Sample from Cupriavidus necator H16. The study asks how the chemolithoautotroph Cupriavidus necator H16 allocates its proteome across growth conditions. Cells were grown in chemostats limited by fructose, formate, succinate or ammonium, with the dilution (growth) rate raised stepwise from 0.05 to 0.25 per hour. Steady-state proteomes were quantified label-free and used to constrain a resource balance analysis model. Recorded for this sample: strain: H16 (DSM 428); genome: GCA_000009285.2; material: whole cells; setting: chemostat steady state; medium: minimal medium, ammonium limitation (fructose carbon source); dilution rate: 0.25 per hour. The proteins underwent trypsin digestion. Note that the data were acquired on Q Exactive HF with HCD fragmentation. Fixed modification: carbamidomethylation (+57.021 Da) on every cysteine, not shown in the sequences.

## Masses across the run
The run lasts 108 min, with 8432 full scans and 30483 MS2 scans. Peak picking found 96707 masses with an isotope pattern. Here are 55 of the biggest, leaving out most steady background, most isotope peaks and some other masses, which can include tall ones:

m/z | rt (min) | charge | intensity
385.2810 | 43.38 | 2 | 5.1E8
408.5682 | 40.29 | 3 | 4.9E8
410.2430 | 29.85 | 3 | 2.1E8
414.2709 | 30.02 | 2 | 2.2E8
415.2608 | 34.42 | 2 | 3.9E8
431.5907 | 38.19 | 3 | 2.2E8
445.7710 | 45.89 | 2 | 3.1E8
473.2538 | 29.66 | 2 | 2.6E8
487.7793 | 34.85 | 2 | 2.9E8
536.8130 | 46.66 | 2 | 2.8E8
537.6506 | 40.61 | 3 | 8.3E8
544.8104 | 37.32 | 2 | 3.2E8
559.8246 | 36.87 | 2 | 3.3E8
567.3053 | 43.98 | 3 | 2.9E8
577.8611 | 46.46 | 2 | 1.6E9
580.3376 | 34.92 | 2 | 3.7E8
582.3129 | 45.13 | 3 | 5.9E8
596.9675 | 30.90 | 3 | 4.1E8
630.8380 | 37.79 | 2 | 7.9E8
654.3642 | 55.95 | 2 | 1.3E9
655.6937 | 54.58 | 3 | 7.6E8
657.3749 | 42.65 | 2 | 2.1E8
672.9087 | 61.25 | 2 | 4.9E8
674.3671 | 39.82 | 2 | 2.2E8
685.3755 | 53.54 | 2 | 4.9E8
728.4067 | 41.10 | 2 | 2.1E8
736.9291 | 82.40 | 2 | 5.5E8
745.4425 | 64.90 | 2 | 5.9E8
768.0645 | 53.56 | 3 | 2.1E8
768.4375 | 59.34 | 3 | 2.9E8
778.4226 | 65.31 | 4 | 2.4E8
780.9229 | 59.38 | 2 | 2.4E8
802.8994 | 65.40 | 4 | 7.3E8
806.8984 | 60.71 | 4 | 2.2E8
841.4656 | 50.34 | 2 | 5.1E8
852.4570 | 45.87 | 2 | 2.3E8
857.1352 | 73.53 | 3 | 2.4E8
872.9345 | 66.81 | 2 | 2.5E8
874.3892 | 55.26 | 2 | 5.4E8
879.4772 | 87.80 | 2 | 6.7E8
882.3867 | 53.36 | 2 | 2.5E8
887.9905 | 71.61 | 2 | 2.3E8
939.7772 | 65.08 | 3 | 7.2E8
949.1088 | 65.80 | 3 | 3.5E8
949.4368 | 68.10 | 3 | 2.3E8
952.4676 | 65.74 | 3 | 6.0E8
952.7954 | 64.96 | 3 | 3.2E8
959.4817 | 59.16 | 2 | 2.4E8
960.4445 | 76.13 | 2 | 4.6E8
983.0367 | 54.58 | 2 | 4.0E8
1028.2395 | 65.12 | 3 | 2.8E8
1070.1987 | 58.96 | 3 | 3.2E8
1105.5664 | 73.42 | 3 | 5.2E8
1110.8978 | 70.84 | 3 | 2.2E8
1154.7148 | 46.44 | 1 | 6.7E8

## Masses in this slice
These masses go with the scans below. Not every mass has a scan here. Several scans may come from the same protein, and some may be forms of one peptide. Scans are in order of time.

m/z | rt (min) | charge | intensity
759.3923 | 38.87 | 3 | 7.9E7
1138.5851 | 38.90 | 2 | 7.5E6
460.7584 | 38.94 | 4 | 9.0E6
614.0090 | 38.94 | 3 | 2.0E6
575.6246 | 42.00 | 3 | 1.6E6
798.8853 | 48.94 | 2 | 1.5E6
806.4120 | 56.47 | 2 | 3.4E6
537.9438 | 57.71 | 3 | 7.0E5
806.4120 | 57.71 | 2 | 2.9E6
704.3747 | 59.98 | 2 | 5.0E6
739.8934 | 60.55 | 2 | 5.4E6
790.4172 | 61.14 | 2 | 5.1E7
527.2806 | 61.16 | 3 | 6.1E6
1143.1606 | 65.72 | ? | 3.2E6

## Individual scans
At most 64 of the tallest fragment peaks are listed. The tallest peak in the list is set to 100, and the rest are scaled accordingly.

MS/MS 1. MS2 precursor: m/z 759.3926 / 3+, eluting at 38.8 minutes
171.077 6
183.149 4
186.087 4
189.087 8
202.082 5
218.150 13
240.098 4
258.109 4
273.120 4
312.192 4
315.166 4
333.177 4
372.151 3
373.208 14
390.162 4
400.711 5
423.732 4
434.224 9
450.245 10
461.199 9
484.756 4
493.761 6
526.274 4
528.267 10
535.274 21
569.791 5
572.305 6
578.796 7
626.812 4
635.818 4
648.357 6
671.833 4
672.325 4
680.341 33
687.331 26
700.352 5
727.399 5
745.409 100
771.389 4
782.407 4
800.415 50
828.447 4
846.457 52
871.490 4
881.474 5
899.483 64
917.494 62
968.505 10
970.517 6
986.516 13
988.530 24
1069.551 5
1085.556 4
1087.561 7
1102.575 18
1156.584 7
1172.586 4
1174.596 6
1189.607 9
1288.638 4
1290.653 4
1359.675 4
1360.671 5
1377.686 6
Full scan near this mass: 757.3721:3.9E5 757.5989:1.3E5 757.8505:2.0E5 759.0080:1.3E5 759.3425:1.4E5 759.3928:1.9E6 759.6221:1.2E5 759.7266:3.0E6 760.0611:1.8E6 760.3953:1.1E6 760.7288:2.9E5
Interpreted peaks: 218.150 -> y(2) +AK, 333.177 -> y(3) +D, 434.224 -> y(4) +T, 535.274 -> y(5) +T, 648.357 -> y(6) +L, 745.409 -> y(7) +P, 373.208 -> y(7)(2+), 846.457 -> y(8) +T, 423.732 -> y(8)(2+), 917.494 -> y(9) +A, 988.530 -> y(10) +A, 1102.575 -> y(11) +N, 1189.607 -> y(12) +S, 1290.653 -> y(13) +T, 1377.686 -> y(14) +S, 315.166 -> b(3) +KAD, 572.305 -> b(6) +GSL, 687.331 -> b(7) +D, 800.415 -> b(8) +L, 400.711 -> b(8)(2+), 899.483 -> b(9) +V, 450.245 -> b(9)(2+), 986.516 -> b(10) +S, 493.761 -> b(10)(2+), 1087.561 -> b(11) +T, 1174.596 -> b(12) +S, 1288.638 -> b(13) +N, 1359.675 -> b(14) +A, 680.341 -> b(14)(2+), 727.399 -> y(7)-H2O, 828.447 -> y(8)-H2O, 970.517 -> y(10)-H2O, 1085.556 -> y(11)-NH3, 1172.586 -> y(12)-NH3, 1360.671 -> y(14)-NH3, 782.407 -> b(8)-H2O, 881.474 -> b(9)-H2O, 968.505 -> b(10)-H2O, 484.756 -> b(10)-H2O(2+), 1069.551 -> b(11)-H2O, 1156.584 -> b(12)-H2O, 578.796 -> b(12)-H2O(2+), 635.818 -> b(13)-H2O(2+), 671.833 -> b(14)-NH3(2+), 871.490 -> a(9), 171.077 -> int(ST-H2O), 186.087 -> int(NA), 189.087 -> int(ST), 202.082 -> int(SN), 273.120 -> int(SNA), 312.192 -> int(TPL), 390.162 -> int(STSN), 528.267 -> int(PLTTD)
Top hit: KADGSLDLVSTSNAATPLTTDAK (firm, 99%)
Protein: Superoxide dismutase (sodA, Q0KE13)

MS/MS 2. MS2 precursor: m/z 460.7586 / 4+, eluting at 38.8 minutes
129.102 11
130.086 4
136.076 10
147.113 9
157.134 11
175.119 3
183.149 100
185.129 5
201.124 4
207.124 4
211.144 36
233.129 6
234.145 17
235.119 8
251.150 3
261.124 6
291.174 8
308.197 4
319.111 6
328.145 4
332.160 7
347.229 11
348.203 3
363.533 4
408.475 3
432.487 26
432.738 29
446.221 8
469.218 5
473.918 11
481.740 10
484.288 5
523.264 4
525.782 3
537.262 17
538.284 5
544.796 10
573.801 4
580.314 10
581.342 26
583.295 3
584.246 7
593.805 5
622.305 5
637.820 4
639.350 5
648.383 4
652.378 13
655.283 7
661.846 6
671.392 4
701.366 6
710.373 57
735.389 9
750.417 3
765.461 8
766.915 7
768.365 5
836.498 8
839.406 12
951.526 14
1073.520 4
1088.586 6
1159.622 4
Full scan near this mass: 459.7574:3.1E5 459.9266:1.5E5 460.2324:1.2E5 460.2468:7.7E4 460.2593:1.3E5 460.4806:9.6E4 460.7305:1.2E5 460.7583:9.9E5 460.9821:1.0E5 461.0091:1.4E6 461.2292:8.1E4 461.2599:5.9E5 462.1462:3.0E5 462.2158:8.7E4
Interpreted peaks: 147.113 -> y(1) +K, 234.145 -> y(2) +S, 347.229 -> y(3) +I, 484.288 -> y(4) +H, 581.342 -> y(5) +P, 291.174 -> y(5)(2+), 652.378 -> y(6) +A, 765.461 -> y(7) +L, 836.498 -> y(8) +A, 951.526 -> y(9) +D, 1088.586 -> y(10) +H, 544.796 -> y(10)(2+), 363.533 -> y(10)(3+), 1159.622 -> y(11) +A, 580.314 -> y(11)(2+), 661.846 -> y(12)(2+) +Y, 710.373 -> y(13)(2+) +P, 473.918 -> y(13)(3+), 766.915 -> y(14)(2+) +L, 432.487 -> y(16)(4+) +PP, 211.144 -> b(2) +LP, 308.197 -> b(3) +P, 538.284 -> b(10)(2+), 129.102 -> y(1)-H2O, 130.086 -> y(1)-NH3, 701.366 -> y(13)-H2O(2+), 183.149 -> a(2), 157.134 -> int(AL-CO), 185.129 -> int(AL), 201.124 -> int(IS), 207.124 -> int(PH-CO), 233.129 -> int(PY-CO), 235.119 -> int(PH), 251.150 -> int(HI), 261.124 -> int(PY), 332.160 -> int(PYA), 348.203 -> int(PHI), 469.218 -> int(PYAH), 584.246 -> int(PYAHD), 639.350 -> int(PPLPYA), 655.283 -> int(PYAHDA), 136.076 -> immonium Y, 432.738 -> y(16)(4+) isotope
Top hit: LPPLPYAHDALAPHISK (firm, 99%)
Protein: Superoxide dismutase (sodA, Q0KE13)

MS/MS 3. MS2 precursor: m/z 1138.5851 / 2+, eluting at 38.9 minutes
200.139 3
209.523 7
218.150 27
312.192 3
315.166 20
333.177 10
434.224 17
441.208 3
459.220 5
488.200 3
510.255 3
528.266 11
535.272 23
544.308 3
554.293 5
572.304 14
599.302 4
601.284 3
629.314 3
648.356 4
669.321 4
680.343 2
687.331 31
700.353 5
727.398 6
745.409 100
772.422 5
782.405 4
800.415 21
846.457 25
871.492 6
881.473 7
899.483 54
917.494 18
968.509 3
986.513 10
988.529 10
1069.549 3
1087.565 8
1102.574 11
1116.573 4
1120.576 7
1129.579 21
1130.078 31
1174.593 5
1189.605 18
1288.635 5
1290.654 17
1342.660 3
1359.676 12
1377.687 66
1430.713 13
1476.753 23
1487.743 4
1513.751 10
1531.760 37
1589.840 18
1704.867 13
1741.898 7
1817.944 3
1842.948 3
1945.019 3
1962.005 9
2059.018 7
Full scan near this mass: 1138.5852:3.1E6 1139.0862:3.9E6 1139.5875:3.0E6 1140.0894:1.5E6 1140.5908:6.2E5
Same neutral mass as scan 1, in a different charge state and at about the same time. Recurring here: scan 1's y(7), y(8), y(9), y(10), y(11), y(12), y(13) and y(14).
Interpreted peaks: 218.150 -> y(2) +AK, 333.177 -> y(3) +D, 434.224 -> y(4) +T, 535.272 -> y(5) +T, 648.356 -> y(6) +L, 745.409 -> y(7) +P, 846.457 -> y(8) +T, 917.494 -> y(9) +A, 988.529 -> y(10) +A, 1102.574 -> y(11) +N, 1189.605 -> y(12) +S, 1290.654 -> y(13) +T, 1377.687 -> y(14) +S, 1476.753 -> y(15) +V, 1589.840 -> y(16) +L, 1704.867 -> y(17) +D, 1817.944 -> y(18) +L, 1962.005 -> y(20) +GS, 200.139 -> b(2) +KA, 315.166 -> b(3) +D, 459.220 -> b(5) +GS, 572.304 -> b(6) +L, 687.331 -> b(7) +D, 800.415 -> b(8) +L, 899.483 -> b(9) +V, 986.513 -> b(10) +S, 1087.565 -> b(11) +T, 1174.593 -> b(12) +S, 1288.635 -> b(13) +N, 1359.676 -> b(14) +A, 680.343 -> b(14)(2+), 1430.713 -> b(15) +A, 1531.760 -> b(16) +T, 1741.898 -> b(18) +PL, 1842.948 -> b(19) +T, 2059.018 -> b(21) +TD, 727.398 -> y(7)-H2O, 441.208 -> b(5)-H2O, 554.293 -> b(6)-H2O, 669.321 -> b(7)-H2O, 782.405 -> b(8)-H2O, 881.473 -> b(9)-H2O, 968.509 -> b(10)-H2O, 1069.549 -> b(11)-H2O, 1342.660 -> b(14)-NH3, 1513.751 -> b(16)-H2O, 544.308 -> a(6), 772.422 -> a(8), 871.492 -> a(9), 1129.579 -> prec-H2O(2+), 1130.078 -> prec-NH3(2+), 312.192 -> int(TPL), 528.266 -> int(PLTTD), 599.302 -> int(PLTTDA)
Top hit: KADGSLDLVSTSNAATPLTTDAK (firm, 99%)
Protein: Superoxide dismutase (sodA, Q0KE13)

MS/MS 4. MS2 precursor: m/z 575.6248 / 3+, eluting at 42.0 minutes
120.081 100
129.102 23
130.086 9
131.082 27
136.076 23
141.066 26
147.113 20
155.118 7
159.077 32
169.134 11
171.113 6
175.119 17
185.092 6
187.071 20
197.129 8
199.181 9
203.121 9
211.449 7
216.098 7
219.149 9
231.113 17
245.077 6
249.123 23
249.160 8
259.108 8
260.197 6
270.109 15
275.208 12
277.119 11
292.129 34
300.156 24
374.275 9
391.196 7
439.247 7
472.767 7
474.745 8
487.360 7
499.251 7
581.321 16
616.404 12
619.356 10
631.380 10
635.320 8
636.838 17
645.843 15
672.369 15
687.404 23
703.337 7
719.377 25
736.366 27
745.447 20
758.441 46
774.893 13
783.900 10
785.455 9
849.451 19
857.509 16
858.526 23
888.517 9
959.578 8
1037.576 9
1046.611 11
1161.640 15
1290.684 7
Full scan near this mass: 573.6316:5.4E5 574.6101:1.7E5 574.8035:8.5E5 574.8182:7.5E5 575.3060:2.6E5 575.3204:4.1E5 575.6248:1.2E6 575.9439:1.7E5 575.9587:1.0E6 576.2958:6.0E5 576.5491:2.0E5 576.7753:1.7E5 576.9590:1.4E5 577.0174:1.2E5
Interpreted peaks: 147.113 -> y(1) +K, 275.208 -> y(2) +K, 374.275 -> y(3) +V, 487.360 -> y(4) +I, 616.404 -> y(5) +E, 745.447 -> y(6) +E, 858.526 -> y(7) +L, 959.578 -> y(8) +T, 1046.611 -> y(9) +S, 1161.640 -> y(10) +N(+0.98), 581.321 -> y(10)(2+), 1290.684 -> y(11) +E, 645.843 -> y(11)(2+), 719.377 -> y(12)(2+) +F, 783.900 -> y(13)(2+) +E, 159.077 -> b(2) +GT, 129.102 -> y(1)-H2O, 130.086 -> y(1)-NH3, 636.838 -> y(11)-H2O(2+), 774.893 -> y(13)-H2O(2+), 141.066 -> b(2)-H2O, 270.109 -> b(3)-H2O, 131.082 -> a(2), 245.077 -> int(EN(+0.98)), 249.123 -> int(EF-CO), 259.108 -> int(EF-H2O), 277.119 -> int(EF), 120.081 -> immonium F
Top hit: GTEFEN(+0.98)STLEEIVKK (firm, 99%)
Protein: Superoxide dismutase (sodA, Q0KE13)

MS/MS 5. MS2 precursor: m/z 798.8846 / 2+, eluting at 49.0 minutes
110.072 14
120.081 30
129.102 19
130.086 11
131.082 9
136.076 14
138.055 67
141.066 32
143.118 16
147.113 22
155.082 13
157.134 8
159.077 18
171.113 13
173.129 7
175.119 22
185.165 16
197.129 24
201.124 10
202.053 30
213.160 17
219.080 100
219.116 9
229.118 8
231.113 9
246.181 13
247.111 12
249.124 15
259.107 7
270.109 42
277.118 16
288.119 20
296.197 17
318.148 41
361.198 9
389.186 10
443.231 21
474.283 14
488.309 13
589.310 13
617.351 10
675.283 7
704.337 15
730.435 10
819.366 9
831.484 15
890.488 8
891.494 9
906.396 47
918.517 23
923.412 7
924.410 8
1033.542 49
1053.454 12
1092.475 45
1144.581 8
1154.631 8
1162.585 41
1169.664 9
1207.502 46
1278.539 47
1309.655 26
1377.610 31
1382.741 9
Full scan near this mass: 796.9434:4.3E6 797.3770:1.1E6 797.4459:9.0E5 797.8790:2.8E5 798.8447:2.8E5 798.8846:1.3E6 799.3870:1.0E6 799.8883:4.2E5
Compared with scan 4, the neutral mass is about 128.10 Da lighter. Recurring here: scan 4's b(2) and y(1). Shifted by that mass: scan 4's y(3) to 246.181 (y(2) here), y(5) to 488.309 (y(4) here), y(6) to 617.351 (y(5) here), y(7) to 730.435 (y(6) here), y(8) to 831.484 (y(7) here).
Interpreted peaks: 147.113 -> y(1) +K, 246.181 -> y(2) +V, 488.309 -> y(4) +EI, 617.351 -> y(5) +E, 730.435 -> y(6) +L, 831.484 -> y(7) +T, 918.517 -> y(8) +S, 1033.542 -> y(9) +N(+0.98), 1162.585 -> y(10) +E, 1309.655 -> y(11) +F, 159.077 -> b(2) +GT, 288.119 -> b(3) +E, 129.102 -> y(1)-H2O, 130.086 -> y(1)-NH3, 1144.581 -> y(10)-H2O, 141.066 -> b(2)-H2O, 270.109 -> b(3)-H2O, 131.082 -> a(2), 120.081 -> immonium F
Top hit: GTEFEN(+0.98)STLEEIVK (firm, 99%)
Protein: Superoxide dismutase (sodA, Q0KE13)

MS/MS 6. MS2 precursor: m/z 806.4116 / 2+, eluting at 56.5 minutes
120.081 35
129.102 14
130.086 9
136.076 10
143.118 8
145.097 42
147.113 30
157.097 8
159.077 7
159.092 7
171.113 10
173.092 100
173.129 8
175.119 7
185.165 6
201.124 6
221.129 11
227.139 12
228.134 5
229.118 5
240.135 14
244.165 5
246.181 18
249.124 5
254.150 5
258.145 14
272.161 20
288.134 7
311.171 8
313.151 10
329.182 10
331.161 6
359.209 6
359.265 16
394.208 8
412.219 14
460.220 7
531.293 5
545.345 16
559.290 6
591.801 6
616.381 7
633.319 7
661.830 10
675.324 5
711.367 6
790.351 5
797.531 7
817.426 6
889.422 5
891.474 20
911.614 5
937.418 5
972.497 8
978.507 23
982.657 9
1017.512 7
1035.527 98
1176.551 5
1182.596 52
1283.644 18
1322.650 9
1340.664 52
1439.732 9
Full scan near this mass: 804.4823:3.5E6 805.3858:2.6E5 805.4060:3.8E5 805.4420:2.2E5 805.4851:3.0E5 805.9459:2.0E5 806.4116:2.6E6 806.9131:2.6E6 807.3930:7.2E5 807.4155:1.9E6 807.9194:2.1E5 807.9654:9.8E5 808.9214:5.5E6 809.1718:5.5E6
Interpreted peaks: 147.113 -> y(1) +K, 246.181 -> y(2) +V, 359.265 -> y(3) +L, 545.345 -> y(4) +W, 616.381 -> y(5) +A, 891.474 -> y(7) +GW(+31.99), 978.507 -> y(8) +S, 1035.527 -> y(9) +G, 1182.596 -> y(10) +F, 591.801 -> y(10)(2+), 1283.644 -> y(11) +T, 1340.664 -> y(12) +G, 1439.732 -> y(13) +V, 173.092 -> b(2) +TA, 272.161 -> b(3) +V, 329.182 -> b(4) +G, 129.102 -> y(1)-H2O, 130.086 -> y(1)-NH3, 817.426 -> y(6)-NH3, 1017.512 -> y(9)-H2O, 633.319 -> y(11)-H2O(2+), 1322.650 -> y(12)-H2O, 661.830 -> y(12)-H2O(2+), 711.367 -> y(13)-H2O(2+), 254.150 -> b(3)-H2O, 311.171 -> b(4)-H2O, 412.219 -> b(5)-H2O, 559.290 -> b(6)-H2O, 145.097 -> a(2), 244.165 -> a(3), 143.118 -> int(AV-CO), 157.097 -> int(VG), 159.077 -> int(GT), 171.113 -> int(AV), 221.129 -> int(TF-CO), 228.134 -> int(AVG), 240.135 -> int(VGT-H2O), 249.124 -> int(TF), 258.145 -> int(VGT), 120.081 -> immonium F, 159.092 -> immonium W
Top hit: TAVGTFGSGW(+31.99)AWLVK (good, 90%)
Protein: Superoxide dismutase (sodA, Q0KE13)

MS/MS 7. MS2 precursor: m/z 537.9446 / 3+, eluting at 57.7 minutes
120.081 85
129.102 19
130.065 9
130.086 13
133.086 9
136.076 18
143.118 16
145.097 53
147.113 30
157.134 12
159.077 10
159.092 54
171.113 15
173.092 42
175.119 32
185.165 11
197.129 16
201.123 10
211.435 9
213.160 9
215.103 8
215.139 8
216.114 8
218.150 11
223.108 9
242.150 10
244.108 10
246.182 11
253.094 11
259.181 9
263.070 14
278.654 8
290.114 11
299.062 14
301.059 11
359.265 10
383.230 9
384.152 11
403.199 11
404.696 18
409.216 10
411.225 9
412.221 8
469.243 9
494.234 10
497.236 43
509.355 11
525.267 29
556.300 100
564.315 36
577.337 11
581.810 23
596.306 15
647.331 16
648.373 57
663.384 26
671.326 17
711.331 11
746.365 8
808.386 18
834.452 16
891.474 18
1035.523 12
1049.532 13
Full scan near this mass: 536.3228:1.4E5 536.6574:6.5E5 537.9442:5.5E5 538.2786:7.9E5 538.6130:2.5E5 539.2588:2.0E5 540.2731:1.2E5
Same neutral mass as scan 6, at another charge. A modification may sit on another residue here, which would move the fragments between the two sites. The peaks in common include scan 6's b(2), y(1), y(2), y(3), y(7) and y(9).
Interpreted peaks: 147.113 -> y(1) +K, 246.182 -> y(2) +V, 359.265 -> y(3) +L, 577.337 -> y(4) +W(+31.99), 648.373 -> y(5) +A, 834.452 -> y(6) +W, 891.474 -> y(7) +G, 1035.523 -> y(9) +GS, 173.092 -> b(2) +TA, 129.102 -> y(1)-H2O, 130.086 -> y(1)-NH3, 409.216 -> y(6)-NH3(2+), 412.221 -> b(5)-H2O, 145.097 -> a(2), 403.199 -> int(AW(+31.99)L), 120.081 -> immonium F, 159.092 -> immonium W
Top hit: TAVGTFGSGWAW(+31.99)LVK (good, 90%)
Protein: Superoxide dismutase (sodA, Q0KE13)

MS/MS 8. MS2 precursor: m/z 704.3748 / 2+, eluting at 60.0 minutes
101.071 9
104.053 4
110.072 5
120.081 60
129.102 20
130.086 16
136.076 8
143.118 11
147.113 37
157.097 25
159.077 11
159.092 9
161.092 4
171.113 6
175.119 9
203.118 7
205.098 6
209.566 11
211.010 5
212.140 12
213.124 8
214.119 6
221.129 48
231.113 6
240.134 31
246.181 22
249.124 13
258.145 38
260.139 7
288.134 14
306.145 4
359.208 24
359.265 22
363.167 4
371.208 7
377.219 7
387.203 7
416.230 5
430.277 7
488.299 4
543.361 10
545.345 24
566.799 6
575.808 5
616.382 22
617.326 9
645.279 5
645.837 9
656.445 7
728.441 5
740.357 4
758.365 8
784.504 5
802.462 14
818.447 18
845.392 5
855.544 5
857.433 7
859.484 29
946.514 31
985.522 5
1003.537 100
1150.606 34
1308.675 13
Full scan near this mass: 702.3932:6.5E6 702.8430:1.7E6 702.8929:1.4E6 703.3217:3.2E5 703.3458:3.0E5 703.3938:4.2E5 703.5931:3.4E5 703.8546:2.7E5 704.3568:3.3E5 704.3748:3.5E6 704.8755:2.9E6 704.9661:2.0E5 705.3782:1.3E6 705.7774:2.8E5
Against scan 6, the neutral mass is about 204.07 Da lighter. Recurring here: that scan's y(1), y(2), y(3), y(4) and y(5).
Interpreted peaks: 147.113 -> y(1) +K, 246.181 -> y(2) +V, 359.265 -> y(3) +L, 545.345 -> y(4) +W, 616.382 -> y(5) +A, 802.462 -> y(6) +W, 859.484 -> y(7) +G, 946.514 -> y(8) +S, 1003.537 -> y(9) +G, 1150.606 -> y(10) +F, 575.808 -> y(10)(2+), 1308.675 -> y(12) +GT, 157.097 -> b(2) +VG, 258.145 -> b(3) +T, 130.086 -> y(1)-NH3, 985.522 -> y(9)-H2O, 566.799 -> y(10)-H2O(2+), 617.326 -> y(11)-H2O(2+), 645.837 -> y(12)-H2O(2+), 240.134 -> b(3)-H2O, 387.203 -> b(4)-H2O, 845.392 -> b(9)-H2O, 129.102 -> a(2), 159.077 -> int(GT), 205.098 -> int(FG), 221.129 -> int(TF-CO), 231.113 -> int(TF-H2O), 249.124 -> int(TF), 288.134 -> int(GTF-H2O), 306.145 -> int(GTF), 363.167 -> int(GTFG), 371.208 -> int(AWL), 120.081 -> immonium F, 159.092 -> immonium W
Top hit: VGTFGSGWAWLVK (firm, 99%)
Protein: Superoxide dismutase (sodA, Q0KE13)

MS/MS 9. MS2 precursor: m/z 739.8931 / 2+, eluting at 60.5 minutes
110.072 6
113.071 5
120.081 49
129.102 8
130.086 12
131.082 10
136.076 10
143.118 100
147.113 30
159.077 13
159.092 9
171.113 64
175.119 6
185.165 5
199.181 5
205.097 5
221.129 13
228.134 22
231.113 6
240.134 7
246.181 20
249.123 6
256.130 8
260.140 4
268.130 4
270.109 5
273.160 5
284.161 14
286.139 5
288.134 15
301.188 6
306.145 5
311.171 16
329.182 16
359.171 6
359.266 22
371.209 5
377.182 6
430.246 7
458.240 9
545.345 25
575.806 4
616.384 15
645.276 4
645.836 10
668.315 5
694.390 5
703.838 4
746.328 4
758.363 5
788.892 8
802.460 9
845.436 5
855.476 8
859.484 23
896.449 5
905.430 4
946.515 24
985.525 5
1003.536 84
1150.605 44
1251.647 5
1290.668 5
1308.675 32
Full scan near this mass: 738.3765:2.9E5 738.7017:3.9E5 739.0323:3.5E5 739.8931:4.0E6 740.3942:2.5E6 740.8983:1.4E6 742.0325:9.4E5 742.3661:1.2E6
Against scan 8, this peptide measures about 71.04 Da heavier. Shared peaks include that scan's y(5), y(6), y(7), y(8), y(9), y(10), y(10)(2+) and y(12). Moved by the same mass: that scan's b(2) to 228.134 (b(3) here), b(3) to 329.182 (b(4) here).
Interpreted peaks: 147.113 -> y(1) +K, 246.181 -> y(2) +V, 359.266 -> y(3) +L, 545.345 -> y(4) +W, 616.384 -> y(5) +A, 802.460 -> y(6) +W, 859.484 -> y(7) +G, 430.246 -> y(7)(2+), 946.515 -> y(8) +S, 1003.536 -> y(9) +G, 1150.605 -> y(10) +F, 575.806 -> y(10)(2+), 1251.647 -> y(11) +T, 1308.675 -> y(12) +G, 171.113 -> b(2) +AV, 228.134 -> b(3) +G, 329.182 -> b(4) +T, 129.102 -> y(1)-H2O, 130.086 -> y(1)-NH3, 985.525 -> y(9)-H2O, 1290.668 -> y(12)-H2O, 645.836 -> y(12)-H2O(2+), 311.171 -> b(4)-H2O, 458.240 -> b(5)-H2O, 143.118 -> a(2), 301.188 -> a(4), 131.082 -> int(GT-CO), 159.077 -> int(GT), 205.097 -> int(FG), 221.129 -> int(TF-CO), 231.113 -> int(TF-H2O), 249.123 -> int(TF), 288.134 -> int(GTF-H2O), 306.145 -> int(GTF), 371.209 -> int(AWL), 120.081 -> immonium F, 159.092 -> immonium W
Top hit: AVGTFGSGWAWLVK (firm, 99%)
Protein: Superoxide dismutase (sodA, Q0KE13)

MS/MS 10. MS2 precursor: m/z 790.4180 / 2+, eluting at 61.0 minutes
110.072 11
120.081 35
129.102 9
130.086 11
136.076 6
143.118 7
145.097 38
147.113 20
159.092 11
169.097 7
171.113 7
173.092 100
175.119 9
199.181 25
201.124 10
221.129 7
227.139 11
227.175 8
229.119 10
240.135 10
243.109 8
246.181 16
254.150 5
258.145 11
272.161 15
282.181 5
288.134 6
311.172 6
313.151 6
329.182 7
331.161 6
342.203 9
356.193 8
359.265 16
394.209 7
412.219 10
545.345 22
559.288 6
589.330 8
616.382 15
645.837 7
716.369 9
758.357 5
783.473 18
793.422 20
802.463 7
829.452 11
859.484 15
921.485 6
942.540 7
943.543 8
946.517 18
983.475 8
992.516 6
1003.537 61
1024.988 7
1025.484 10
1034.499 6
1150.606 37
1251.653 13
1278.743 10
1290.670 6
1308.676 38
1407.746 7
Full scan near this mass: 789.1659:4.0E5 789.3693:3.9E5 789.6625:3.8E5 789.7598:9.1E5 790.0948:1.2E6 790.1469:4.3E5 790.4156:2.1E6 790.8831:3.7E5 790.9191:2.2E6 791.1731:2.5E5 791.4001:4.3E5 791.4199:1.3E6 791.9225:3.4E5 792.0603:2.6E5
Compared with scan 6, the neutral mass is about 31.99 Da lighter. Shared peaks include that scan's b(2), b(3), b(4), y(1), y(2), y(3), y(4) and y(5). Moved by the same mass: scan 6's y(7) to 859.484, y(8) to 946.517, y(9) to 1003.537, y(10) to 1150.606, y(11) to 1251.653.
Interpreted peaks: 147.113 -> y(1) +K, 246.181 -> y(2) +V, 359.265 -> y(3) +L, 545.345 -> y(4) +W, 616.382 -> y(5) +A, 802.463 -> y(6) +W, 859.484 -> y(7) +G, 946.517 -> y(8) +S, 1003.537 -> y(9) +G, 1150.606 -> y(10) +F, 1251.653 -> y(11) +T, 1308.676 -> y(12) +G, 1407.746 -> y(13) +V, 173.092 -> b(2) +TA, 272.161 -> b(3) +V, 329.182 -> b(4) +G, 129.102 -> y(1)-H2O, 130.086 -> y(1)-NH3, 1290.670 -> y(12)-H2O, 645.837 -> y(12)-H2O(2+), 254.150 -> b(3)-H2O, 311.172 -> b(4)-H2O, 412.219 -> b(5)-H2O, 559.288 -> b(6)-H2O, 145.097 -> a(2), 143.118 -> int(AV-CO), 171.113 -> int(AV), 240.135 -> int(VGT-H2O), 258.145 -> int(VGT), 120.081 -> immonium F, 159.092 -> immonium W
Top hit: TAVGTFGSGWAWLVK (firm, 99%)
Protein: Superoxide dismutase (sodA, Q0KE13)

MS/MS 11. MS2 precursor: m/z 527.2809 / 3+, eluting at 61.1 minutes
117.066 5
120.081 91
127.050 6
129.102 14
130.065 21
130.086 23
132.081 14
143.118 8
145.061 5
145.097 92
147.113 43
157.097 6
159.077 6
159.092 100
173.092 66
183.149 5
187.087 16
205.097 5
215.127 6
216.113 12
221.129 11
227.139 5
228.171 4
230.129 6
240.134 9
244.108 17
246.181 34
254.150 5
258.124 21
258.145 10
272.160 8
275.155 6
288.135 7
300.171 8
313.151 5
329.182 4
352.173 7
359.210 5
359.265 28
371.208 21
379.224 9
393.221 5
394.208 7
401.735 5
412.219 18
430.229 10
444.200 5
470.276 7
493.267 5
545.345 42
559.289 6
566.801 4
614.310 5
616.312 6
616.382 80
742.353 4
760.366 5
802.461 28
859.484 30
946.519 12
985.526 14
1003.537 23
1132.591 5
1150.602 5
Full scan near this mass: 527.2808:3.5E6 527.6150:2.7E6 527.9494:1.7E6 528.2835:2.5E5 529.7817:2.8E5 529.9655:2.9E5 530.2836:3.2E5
Same neutral mass as scan 10, at another charge and at about the same time. The peaks in common include scan 10's y(3), y(4), y(5), y(6), y(7), y(8), y(9) and y(10).
Interpreted peaks: 147.113 -> y(1) +K, 246.181 -> y(2) +V, 359.265 -> y(3) +L, 545.345 -> y(4) +W, 616.382 -> y(5) +A, 802.461 -> y(6) +W, 401.735 -> y(6)(2+), 859.484 -> y(7) +G, 946.519 -> y(8) +S, 1003.537 -> y(9) +G, 1150.602 -> y(10) +F, 173.092 -> b(2) +TA, 272.160 -> b(3) +V, 329.182 -> b(4) +G, 430.229 -> b(5) +T, 129.102 -> y(1)-H2O, 130.086 -> y(1)-NH3, 228.171 -> y(2)-H2O, 393.221 -> y(6)-NH3(2+), 985.526 -> y(9)-H2O, 493.267 -> y(9)-H2O(2+), 1132.591 -> y(10)-H2O, 566.801 -> y(10)-H2O(2+), 254.150 -> b(3)-H2O, 412.219 -> b(5)-H2O, 559.289 -> b(6)-H2O, 616.312 -> b(7)-H2O, 760.366 -> b(9)-H2O, 145.097 -> a(2), 117.066 -> int(GS-CO), 127.050 -> int(GS-H2O), 145.061 -> int(GS), 157.097 -> int(VG), 159.077 -> int(GT), 205.097 -> int(FG), 216.113 -> int(GW-CO), 230.129 -> int(WA-CO), 240.134 -> int(VGT-H2O), 244.108 -> int(GW), 258.124 -> int(WA), 258.145 -> int(VGT), 300.171 -> int(WL), 371.208 -> int(AWL), 444.200 -> int(WAW), 470.276 -> int(AWLV), 120.081 -> immonium F, 159.092 -> immonium W
Top hit: TAVGTFGSGWAWLVK (firm, 99%)
Protein: Superoxide dismutase (sodA, Q0KE13)

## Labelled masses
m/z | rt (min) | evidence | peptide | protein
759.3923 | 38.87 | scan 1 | KADGSLDLVSTSNAATPLTTDAK | sodA
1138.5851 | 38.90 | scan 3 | KADGSLDLVSTSNAATPLTTDAK | sodA
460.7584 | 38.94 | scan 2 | LPPLPYAHDALAPHISK | sodA
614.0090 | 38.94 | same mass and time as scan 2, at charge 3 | LPPLPYAHDALAPHISK | sodA
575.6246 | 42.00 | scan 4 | GTEFEN(+0.98)STLEEIVKK | sodA
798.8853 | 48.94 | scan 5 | GTEFEN(+0.98)STLEEIVK | sodA
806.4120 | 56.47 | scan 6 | TAVGTFGSGW(+31.99)AWLVK | sodA
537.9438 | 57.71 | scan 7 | TAVGTFGSGWAW(+31.99)LVK | sodA
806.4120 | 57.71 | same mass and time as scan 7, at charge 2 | TAVGTFGSGWAW(+31.99)LVK | sodA
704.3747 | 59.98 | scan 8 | VGTFGSGWAWLVK | sodA
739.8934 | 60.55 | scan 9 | AVGTFGSGWAWLVK | sodA
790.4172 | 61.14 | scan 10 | TAVGTFGSGWAWLVK | sodA
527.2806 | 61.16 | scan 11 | TAVGTFGSGWAWLVK | sodA
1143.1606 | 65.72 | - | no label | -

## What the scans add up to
- Scans 1, 2, 3, 4, 5, 6, 7, 8, 9, 10 and 11: 7 peptides of Superoxide dismutase (sodA, Q0KE13). These scans cover residues 5-21, 45-59 and 114-151 of its 193 residues.